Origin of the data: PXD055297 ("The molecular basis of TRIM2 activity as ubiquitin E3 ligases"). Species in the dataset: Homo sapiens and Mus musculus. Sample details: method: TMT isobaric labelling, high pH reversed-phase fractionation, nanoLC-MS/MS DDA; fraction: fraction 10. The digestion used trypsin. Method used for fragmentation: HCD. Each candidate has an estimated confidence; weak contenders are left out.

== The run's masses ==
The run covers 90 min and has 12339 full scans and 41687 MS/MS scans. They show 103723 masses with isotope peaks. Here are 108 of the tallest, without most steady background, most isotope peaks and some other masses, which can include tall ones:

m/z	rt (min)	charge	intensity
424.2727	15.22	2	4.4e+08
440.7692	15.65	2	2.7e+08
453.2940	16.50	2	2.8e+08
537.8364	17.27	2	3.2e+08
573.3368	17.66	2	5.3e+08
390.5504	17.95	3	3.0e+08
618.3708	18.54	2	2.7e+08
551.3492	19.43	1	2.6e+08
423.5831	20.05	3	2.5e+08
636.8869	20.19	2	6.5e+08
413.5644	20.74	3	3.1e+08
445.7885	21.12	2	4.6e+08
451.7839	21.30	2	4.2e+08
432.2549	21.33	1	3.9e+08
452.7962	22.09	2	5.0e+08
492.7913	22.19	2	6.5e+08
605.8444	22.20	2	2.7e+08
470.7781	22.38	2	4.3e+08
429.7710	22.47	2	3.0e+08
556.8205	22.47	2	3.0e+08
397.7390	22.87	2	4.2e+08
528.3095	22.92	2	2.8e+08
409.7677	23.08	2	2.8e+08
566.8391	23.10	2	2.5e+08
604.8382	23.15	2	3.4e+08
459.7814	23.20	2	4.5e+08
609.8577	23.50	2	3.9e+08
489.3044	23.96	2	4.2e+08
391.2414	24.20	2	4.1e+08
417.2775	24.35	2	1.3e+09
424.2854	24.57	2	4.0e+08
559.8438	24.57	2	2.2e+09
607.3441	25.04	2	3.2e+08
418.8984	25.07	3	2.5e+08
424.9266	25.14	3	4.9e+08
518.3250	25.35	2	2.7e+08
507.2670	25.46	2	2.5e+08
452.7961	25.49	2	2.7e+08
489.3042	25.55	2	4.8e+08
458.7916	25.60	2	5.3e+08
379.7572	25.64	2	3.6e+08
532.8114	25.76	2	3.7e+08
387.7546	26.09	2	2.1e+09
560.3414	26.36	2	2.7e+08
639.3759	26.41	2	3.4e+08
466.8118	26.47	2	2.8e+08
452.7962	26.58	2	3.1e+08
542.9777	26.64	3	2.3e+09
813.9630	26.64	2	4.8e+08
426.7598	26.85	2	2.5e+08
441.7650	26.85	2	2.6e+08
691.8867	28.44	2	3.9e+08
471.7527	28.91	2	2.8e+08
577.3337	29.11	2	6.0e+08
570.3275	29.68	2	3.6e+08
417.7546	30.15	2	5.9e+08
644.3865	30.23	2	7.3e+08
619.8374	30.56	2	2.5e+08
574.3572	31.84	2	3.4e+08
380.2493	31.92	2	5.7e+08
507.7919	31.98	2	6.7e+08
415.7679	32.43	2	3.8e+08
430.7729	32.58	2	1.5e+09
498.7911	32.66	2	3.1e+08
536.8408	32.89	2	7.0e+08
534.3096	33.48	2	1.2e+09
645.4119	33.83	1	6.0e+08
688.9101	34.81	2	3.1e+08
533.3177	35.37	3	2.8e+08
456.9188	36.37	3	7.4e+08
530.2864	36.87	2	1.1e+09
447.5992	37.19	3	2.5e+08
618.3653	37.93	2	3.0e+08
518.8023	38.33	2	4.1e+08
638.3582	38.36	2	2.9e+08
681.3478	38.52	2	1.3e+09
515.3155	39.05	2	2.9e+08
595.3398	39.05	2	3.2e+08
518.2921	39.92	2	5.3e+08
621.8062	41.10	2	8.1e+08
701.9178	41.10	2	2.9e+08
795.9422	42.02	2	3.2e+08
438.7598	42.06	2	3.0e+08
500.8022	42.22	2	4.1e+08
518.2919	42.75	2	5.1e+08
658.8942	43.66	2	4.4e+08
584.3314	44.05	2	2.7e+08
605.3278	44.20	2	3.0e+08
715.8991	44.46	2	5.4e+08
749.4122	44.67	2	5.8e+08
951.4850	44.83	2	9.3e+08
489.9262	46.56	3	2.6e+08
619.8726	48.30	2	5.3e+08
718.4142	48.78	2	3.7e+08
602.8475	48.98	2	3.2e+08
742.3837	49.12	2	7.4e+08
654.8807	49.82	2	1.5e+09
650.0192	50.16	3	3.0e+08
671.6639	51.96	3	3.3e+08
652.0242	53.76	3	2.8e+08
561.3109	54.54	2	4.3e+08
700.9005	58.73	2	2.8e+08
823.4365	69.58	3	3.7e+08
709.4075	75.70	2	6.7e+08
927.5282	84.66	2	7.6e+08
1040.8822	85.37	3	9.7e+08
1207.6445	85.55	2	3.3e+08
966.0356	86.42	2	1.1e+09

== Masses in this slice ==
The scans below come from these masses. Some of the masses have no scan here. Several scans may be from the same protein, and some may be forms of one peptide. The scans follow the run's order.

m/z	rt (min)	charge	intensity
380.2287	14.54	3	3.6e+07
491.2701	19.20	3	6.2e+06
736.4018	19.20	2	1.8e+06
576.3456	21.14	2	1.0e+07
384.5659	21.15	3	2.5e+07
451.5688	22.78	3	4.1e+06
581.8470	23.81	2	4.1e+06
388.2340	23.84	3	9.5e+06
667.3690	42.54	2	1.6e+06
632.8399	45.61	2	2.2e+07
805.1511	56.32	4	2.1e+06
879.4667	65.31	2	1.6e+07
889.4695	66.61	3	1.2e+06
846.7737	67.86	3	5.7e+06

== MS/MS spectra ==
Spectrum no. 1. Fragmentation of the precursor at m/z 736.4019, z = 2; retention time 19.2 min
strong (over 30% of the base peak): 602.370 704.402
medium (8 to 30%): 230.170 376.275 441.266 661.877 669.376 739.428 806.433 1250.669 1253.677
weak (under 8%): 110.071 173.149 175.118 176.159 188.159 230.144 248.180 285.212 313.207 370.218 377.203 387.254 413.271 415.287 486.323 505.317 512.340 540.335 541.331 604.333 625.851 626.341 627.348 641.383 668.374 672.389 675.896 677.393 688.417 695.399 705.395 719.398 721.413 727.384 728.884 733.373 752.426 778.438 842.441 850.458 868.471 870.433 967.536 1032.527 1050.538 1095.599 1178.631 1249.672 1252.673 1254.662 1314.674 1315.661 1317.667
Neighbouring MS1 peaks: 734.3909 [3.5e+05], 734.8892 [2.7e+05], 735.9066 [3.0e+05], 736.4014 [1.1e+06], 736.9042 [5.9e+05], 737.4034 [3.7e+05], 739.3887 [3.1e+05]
Marked peaks: 376.275 y1 +K[TMT6plex], 505.317 y2 +E, 602.370 y3 +P, 739.428 y4 +H, 370.218 y4++, 868.471 y5 +E, 967.536 y6 +V, 1095.599 y7 +Q, 377.203 b1 +[TMT6plex]-M[Oxidation], 604.333 b3 +QV, 733.373 b4 +E, 870.433 b5 +H, 721.413 y4-H2O, 850.458 y5-H2O, 441.266 b2-CH4SO, 540.335 b3-CH4SO, 669.376 b4-CH4SO, 806.433 b5-CH4SO, 1032.527 b7-CH4SO, 842.441 a5, 704.402 p-CH4SO++, 110.071 immonium H, 230.170 cleaved tag
ID: [TMT6plex]-M[Oxidation]QVEHPEK[TMT6plex]
Estimated confidence: 99%

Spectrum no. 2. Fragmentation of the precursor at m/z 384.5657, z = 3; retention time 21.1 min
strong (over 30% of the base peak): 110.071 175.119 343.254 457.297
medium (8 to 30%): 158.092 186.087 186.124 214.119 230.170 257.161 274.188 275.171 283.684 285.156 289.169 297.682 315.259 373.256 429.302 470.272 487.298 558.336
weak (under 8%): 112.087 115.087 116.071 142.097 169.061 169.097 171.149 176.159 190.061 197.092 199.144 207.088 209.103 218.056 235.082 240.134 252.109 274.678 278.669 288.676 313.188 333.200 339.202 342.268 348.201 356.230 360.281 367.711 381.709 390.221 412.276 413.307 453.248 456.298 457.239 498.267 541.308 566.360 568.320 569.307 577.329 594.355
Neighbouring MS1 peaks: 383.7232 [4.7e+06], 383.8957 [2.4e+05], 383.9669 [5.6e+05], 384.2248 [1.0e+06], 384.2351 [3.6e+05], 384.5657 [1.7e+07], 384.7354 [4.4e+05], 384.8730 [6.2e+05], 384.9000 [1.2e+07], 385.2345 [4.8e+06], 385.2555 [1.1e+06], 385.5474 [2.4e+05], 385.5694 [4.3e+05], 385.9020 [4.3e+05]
Marked peaks: 175.119 y1 +R, 274.188 y2 +V, 373.256 y3 +V, 487.298 y4 +N, 558.336 y5 +A, 348.201 y6++ +H, 343.254 b1 +[TMT6plex]-L, 457.297 b2 +N, 594.355 b3 +H, 297.682 b3++, 333.200 b4++ +A, 390.221 b5++ +N, 158.092 y1-NH3, 257.161 y2-NH3, 356.230 y3-NH3, 470.272 y4-NH3, 541.308 y5-NH3, 577.329 b3-NH3, 288.676 b3-H2O++, 289.169 b3-NH3++, 381.709 b5-NH3++, 315.259 a1, 429.302 a2, 566.360 a3, 171.149 int VV-CO, 186.087 int AN, 186.124 int NV-CO, 199.144 int VV, 209.103 int HA, 214.119 int NV, 252.109 int NH, 285.156 int ANV, 313.188 int NVV, 110.071 immonium H, 112.087 immonium R-NH3, 230.170 cleaved tag
ID: [TMT6plex]-LNHANVVR
Estimated confidence: 99%

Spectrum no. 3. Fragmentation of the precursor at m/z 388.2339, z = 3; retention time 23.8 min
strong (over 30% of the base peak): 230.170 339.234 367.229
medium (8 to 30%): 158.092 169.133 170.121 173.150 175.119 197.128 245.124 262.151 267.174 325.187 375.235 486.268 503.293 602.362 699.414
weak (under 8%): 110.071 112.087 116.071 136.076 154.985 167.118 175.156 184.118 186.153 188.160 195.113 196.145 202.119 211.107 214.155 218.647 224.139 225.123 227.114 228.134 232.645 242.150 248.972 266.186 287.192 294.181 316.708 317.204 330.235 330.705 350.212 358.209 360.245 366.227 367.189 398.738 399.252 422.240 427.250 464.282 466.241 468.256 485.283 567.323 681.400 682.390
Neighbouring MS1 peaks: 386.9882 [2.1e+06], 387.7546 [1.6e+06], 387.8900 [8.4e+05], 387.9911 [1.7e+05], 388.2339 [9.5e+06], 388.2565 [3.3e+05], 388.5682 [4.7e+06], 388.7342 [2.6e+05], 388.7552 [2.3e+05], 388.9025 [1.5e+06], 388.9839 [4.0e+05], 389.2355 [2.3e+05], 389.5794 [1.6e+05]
Marked peaks: 175.119 y1 +R, 262.151 y2 +S, 375.235 y3 +L, 503.293 y4 +Q, 602.362 y5 +V, 699.414 y6 +P, 350.212 y6++, 398.738 y7++ +P, 367.229 b1 +[TMT6plex]-H, 184.118 b1++, 464.282 b2 +P, 232.645 b2++, 330.705 b4++ +PV, 158.092 y1-NH3, 245.124 y2-NH3, 358.209 y3-NH3, 485.283 y4-H2O, 486.268 y4-NH3, 681.400 y6-H2O, 682.390 y6-NH3, 339.234 a1, 167.118 int PP-CO, 169.133 int PV-CO, 195.113 int PP, 197.128 int PV, 214.155 int QL-CO, 228.134 int VQ, 242.150 int QL, 294.181 int PPV, 325.187 int PVQ, 422.240 int PPVQ, 110.071 immonium H, 112.087 immonium R-NH3, 230.170 cleaved tag
ID: [TMT6plex]-HPPVQLSR
Estimated confidence: 99%

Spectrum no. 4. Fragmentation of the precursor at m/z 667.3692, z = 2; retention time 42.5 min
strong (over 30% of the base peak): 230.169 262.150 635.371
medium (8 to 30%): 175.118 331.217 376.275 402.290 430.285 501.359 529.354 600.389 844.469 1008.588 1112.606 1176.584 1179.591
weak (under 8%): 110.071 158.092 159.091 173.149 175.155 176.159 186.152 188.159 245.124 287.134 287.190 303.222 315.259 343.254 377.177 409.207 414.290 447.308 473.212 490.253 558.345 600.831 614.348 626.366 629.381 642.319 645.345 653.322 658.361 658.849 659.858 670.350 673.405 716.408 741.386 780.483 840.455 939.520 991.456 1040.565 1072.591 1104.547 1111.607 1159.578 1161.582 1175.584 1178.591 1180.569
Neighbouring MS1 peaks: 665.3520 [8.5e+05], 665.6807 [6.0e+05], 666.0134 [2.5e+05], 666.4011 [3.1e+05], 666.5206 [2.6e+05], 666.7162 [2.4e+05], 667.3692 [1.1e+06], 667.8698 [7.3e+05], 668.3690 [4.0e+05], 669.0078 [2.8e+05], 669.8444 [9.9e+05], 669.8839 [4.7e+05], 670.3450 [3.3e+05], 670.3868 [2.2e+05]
Marked peaks: 175.118 y1 +R, 262.150 y2 +S, 377.177 y3 +D, 331.217 b1 +[TMT6plex]-T, 430.285 b2 +V, 529.354 b3 +V, 600.389 b4 +A, 1072.591 b8, 158.092 y1-NH3, 245.124 y2-NH3, 670.350 y6-CH4SO, 741.386 y7-CH4SO, 840.455 y8-CH4SO, 939.520 y9-CH4SO, 780.483 b6-CH4SO, 1008.588 b8-CH4SO, 303.222 a1, 402.290 a2, 501.359 a3, 635.371 p-CH4SO++, 658.361 p-H2O++, 230.169 cleaved tag
ID: [TMT6plex]-TVVAPM[Oxidation]LDSR
Estimated confidence: 99%

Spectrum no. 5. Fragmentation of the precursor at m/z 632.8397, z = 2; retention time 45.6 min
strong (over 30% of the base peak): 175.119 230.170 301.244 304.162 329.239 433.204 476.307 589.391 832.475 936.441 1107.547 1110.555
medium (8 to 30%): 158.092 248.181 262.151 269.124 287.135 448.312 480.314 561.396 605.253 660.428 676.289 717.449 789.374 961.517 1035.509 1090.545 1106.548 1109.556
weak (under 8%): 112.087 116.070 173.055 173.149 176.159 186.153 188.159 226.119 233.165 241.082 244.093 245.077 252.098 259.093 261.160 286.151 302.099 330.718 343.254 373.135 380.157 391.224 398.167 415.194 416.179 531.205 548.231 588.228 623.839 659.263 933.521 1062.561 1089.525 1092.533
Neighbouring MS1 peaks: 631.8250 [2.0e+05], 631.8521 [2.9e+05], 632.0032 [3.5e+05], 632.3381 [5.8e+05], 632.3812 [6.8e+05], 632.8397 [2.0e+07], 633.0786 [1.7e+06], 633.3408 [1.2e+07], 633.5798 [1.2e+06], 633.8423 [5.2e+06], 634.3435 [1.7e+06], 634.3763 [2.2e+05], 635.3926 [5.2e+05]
Marked peaks: 175.119 y1 +R, 304.162 y2 +E, 433.204 y3 +E, 548.231 y4 +D, 605.253 y5 +G, 676.289 y6 +A, 789.374 y7 +I, 936.441 y8 +F, 329.239 b1 +[TMT6plex]-V, 476.307 b2 +F, 589.391 b3 +I, 660.428 b4 +A, 717.449 b5 +G, 832.475 b6 +D, 961.517 b7 +E, 158.092 y1-NH3, 286.151 y2-H2O, 287.135 y2-NH3, 415.194 y3-H2O, 416.179 y3-NH3, 531.205 y4-NH3, 588.228 y5-NH3, 659.263 y6-NH3, 301.244 a1, 448.312 a2, 561.396 a3, 933.521 a7, 623.839 p-H2O++, 173.055 int GD, 233.165 int FI-CO, 241.082 int EE-H2O, 244.093 int AGD, 245.077 int DE, 259.093 int EE, 261.160 int FI, 302.099 int GDE, 373.135 int AGDE, 112.087 immonium R-NH3, 230.170 cleaved tag
ID: [TMT6plex]-VFIAGDEER
Estimated confidence: 99%

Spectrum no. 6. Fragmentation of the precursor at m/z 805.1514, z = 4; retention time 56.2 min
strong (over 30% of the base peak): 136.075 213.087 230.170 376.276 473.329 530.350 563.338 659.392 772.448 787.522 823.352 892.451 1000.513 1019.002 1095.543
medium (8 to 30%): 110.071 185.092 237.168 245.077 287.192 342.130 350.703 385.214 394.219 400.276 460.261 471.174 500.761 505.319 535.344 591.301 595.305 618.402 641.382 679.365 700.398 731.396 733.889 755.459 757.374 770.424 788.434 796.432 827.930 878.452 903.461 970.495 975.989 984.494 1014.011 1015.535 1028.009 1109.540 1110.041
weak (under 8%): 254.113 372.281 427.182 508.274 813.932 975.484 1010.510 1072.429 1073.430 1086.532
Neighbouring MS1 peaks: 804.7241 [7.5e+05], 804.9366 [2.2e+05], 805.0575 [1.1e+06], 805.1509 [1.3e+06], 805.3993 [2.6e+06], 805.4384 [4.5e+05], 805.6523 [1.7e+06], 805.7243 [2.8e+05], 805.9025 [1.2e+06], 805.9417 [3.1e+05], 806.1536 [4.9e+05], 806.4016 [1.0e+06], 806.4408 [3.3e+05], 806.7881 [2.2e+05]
Marked peaks: 376.276 y1 +K[TMT6plex], 473.329 y2 +P, 237.168 y2++, 530.350 y3 +G, 659.392 y4 +E, 788.434 y5 +E, 903.461 y6 +D, 1000.513 y7 +P, 500.761 y7++, 287.192 b1 +[TMT6plex]-G, 400.276 b2 +L, 563.338 b3 +Y, 700.398 b4 +H, 350.703 b4++, 394.219 b5++ +S, 1015.535 b7 +VE, 508.274 b7++, 679.365 b9++ +WR, 827.930 b12++ +PAE, 892.451 b13++ +E, 595.305 b13+++, 984.494 b15++ +PS, 1028.009 b16++ +S, 1109.540 b17++ +Y, 641.382 y4-H2O, 770.424 y5-H2O, 385.214 b5-H2O++, 975.484 b15-H2O++, 975.989 b15-NH3++, 1019.002 b16-H2O++, 372.281 a2, 535.344 a3, 185.092 int PS, 213.087 int PD, 245.077 int DE, 342.130 int PDE, 427.182 int PAEE, 471.174 int PDEE, 110.071 immonium H, 136.075 immonium Y, 230.170 cleaved tag, 1110.041 b17++ isotope
ID: [TMT6plex]-GLYHSVEWRPAEEPSSYPDEEGPK[TMT6plex]
Estimated confidence: 99%

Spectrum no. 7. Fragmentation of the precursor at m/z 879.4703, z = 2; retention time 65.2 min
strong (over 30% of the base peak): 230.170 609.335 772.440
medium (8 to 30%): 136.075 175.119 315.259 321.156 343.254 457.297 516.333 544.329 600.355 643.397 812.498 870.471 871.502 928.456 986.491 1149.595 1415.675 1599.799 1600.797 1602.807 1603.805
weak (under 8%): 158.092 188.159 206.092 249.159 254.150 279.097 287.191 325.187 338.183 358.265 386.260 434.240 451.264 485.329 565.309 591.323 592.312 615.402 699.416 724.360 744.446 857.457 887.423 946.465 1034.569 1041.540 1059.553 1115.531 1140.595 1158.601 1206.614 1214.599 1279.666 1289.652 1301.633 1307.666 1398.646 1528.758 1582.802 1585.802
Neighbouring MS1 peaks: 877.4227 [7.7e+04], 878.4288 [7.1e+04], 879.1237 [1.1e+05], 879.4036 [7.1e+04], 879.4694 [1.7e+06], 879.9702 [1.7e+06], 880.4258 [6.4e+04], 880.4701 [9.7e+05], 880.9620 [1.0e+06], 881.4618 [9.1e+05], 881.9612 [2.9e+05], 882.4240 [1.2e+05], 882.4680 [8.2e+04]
Marked peaks: 175.119 y1 +R, 338.183 y2 +Y, 451.264 y3 +L, 609.335 y5 +GT, 724.360 y6 +D, 887.423 y7 +Y, 986.491 y8 +V, 1115.531 y9 +E, 1214.599 y10 +V, 1301.633 y11 +S, 1415.675 y12 +N, 343.254 b1 +[TMT6plex]-I, 457.297 b2 +N, 544.329 b3 +S, 643.397 b4 +V, 772.440 b5 +E, 871.502 b6 +V, 1034.569 b7 +Y, 1149.595 b8 +D, 1206.614 b9 +G, 1307.666 b10 +T, 158.092 y1-NH3, 321.156 y2-NH3, 434.240 y3-NH3, 591.323 y5-H2O, 592.312 y5-NH3, 1398.646 y12-NH3, 1289.652 b10-H2O, 315.259 a1, 516.333 a3, 615.402 a4, 744.446 a5, 1279.666 a10, 870.471 p-H2O++, 279.097 int YD, 136.075 immonium Y, 230.170 cleaved tag
ID: [TMT6plex]-INSVEVYDGTLYR
Estimated confidence: 99%

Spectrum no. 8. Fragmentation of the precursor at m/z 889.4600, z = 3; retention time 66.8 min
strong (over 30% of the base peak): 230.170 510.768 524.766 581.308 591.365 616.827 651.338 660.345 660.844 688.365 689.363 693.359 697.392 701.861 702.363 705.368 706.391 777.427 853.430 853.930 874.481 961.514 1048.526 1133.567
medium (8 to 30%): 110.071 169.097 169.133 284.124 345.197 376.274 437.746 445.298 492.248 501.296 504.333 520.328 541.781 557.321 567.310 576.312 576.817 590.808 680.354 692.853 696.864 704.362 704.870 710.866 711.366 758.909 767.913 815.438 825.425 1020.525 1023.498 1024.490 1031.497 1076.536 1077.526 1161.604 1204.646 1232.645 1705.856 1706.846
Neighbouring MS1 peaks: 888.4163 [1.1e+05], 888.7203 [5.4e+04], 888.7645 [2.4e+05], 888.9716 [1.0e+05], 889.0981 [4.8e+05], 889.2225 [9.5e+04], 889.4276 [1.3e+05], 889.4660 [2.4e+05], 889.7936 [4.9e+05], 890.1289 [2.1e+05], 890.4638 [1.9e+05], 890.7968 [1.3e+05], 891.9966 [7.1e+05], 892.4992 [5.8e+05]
Marked peaks: 504.333 y2 +K[TMT6plex]Q, 591.365 y3 +S, 706.391 y4 +D, 777.427 y5 +A, 874.481 y6 +P, 437.746 y6++, 961.514 y7 +S, 1076.536 y8 +D, 1133.567 y9 +G, 345.197 b1 +[TMT6plex]-D, 501.296 b2 +R, 1048.526 b7, 524.766 b7++, 1161.604 b8 +I, 581.308 b8++, 1232.645 b9 +A, 616.827 b9++, 660.345 b10++ +S, 710.866 b11++ +T, 1705.856 b14 +LGD, 853.430 b14++, 689.363 y4-NH3, 1031.497 b7-NH3, 651.338 b10-H2O++, 701.861 b11-H2O++, 1020.525 a7, 1204.646 a9, 169.097 int PA, 284.124 int PAD, 445.298 int SK[TMT6plex], 230.170 cleaved tag, 660.844 b10++ isotope, 702.363 b11-H2O++ isotope, 711.366 b11++ isotope, 853.930 b14++ isotope, 1706.846 b14 isotope
ID: [TMT6plex]-DRPSFSEIASTLGDSPADSK[TMT6plex]Q
Estimated confidence: 99%

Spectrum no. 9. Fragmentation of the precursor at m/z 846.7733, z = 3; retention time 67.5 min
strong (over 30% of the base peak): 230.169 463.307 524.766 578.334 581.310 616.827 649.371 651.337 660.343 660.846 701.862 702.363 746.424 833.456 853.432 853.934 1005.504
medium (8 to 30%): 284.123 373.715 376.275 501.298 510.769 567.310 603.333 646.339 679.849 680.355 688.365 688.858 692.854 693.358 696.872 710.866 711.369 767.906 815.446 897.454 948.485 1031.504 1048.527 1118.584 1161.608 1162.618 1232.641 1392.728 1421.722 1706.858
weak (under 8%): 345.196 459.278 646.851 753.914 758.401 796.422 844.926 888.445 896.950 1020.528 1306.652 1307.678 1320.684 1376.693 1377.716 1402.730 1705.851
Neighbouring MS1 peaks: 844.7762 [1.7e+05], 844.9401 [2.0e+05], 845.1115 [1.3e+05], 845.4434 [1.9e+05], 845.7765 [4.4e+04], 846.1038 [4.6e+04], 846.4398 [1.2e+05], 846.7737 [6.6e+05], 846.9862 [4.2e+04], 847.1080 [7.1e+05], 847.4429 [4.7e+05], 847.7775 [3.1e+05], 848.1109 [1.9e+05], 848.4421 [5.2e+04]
Against scan 8, the neutral mass is about 128.06 Da lighter. The peaks in common include scan 8's b8, b8++, b9, b9++, b10++, b11++, b14 and b14++. Shifted by that mass: scan 8's y2 to 376.275 (y1 here), y3 to 463.307 (y2 here), y4 to 578.334 (y3 here), y5 to 649.371 (y4 here), y6 to 746.424 (y5 here).
Marked peaks: 376.275 y1 +K[TMT6plex], 463.307 y2 +S, 578.334 y3 +D, 649.371 y4 +A, 746.424 y5 +P, 373.715 y5++, 833.456 y6 +S, 948.485 y7 +D, 1005.504 y8 +G, 1118.584 y9 +L, 1377.716 y12 +AST, 1706.858 y15 +SEI, 853.934 y15++, 345.196 b1 +[TMT6plex]-D, 501.298 b2 +R, 1048.527 b7, 524.766 b7++, 1161.608 b8 +I, 581.310 b8++, 1232.641 b9 +A, 616.827 b9++, 660.343 b10++ +S, 710.866 b11++ +T, 1705.851 b14 +LGD, 853.432 b14++, 896.950 b15++ +S, 815.446 y6-H2O, 680.355 y12-H2O++, 1031.504 b7-NH3, 651.337 b10-H2O++, 701.862 b11-H2O++, 758.401 b12-H2O++, 844.926 b14-NH3++, 1020.528 a7, 284.123 int PAD, 230.169 cleaved tag, 660.846 b10++ isotope, 702.363 b11-H2O++ isotope, 711.369 b11++ isotope, 897.454 b15++ isotope, 1162.618 b8 isotope
ID: [TMT6plex]-DRPSFSEIASTLGDSPADSK[TMT6plex]
Estimated confidence: 99%

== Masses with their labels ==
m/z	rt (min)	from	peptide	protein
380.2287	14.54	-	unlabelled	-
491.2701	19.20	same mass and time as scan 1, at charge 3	[TMT6plex]-M[Oxidation]QVEHPEK[TMT6plex]	Colgalt1
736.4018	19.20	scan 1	[TMT6plex]-M[Oxidation]QVEHPEK[TMT6plex]	Colgalt1
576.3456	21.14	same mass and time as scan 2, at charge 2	[TMT6plex]-LNHANVVR	Ptk7
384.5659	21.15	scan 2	[TMT6plex]-LNHANVVR	Ptk7
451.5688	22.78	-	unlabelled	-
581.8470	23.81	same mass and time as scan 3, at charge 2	[TMT6plex]-HPPVQLSR	Colgalt1
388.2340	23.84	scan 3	[TMT6plex]-HPPVQLSR	Colgalt1
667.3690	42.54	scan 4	[TMT6plex]-TVVAPM[Oxidation]LDSR	Colgalt1
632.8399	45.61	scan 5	[TMT6plex]-VFIAGDEER	Ptk7
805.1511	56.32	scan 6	[TMT6plex]-GLYHSVEWRPAEEPSSYPDEEGPK[TMT6plex]	Colgalt1
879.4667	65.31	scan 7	[TMT6plex]-INSVEVYDGTLYR	Ptk7
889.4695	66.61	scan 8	[TMT6plex]-DRPSFSEIASTLGDSPADSK[TMT6plex]Q	Ptk7
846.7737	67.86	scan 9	[TMT6plex]-DRPSFSEIASTLGDSPADSK[TMT6plex]	Ptk7

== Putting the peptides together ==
- Scans 1, 3, 4 and 6: 4 peptides of Procollagen galactosyltransferase 1 (Colgalt1, Q8K297). These scans cover residues 105-128, 181-190, 314-321 and 467-474 of its 617 residues.
- Scans 2, 5, 7, 8 and 9: 5 peptides of Inactive tyrosine-protein kinase 7 (Ptk7, Q8BKG3). These scans cover residues 324-332, 460-472, 845-852 and 1042-1062 of its 1062 residues.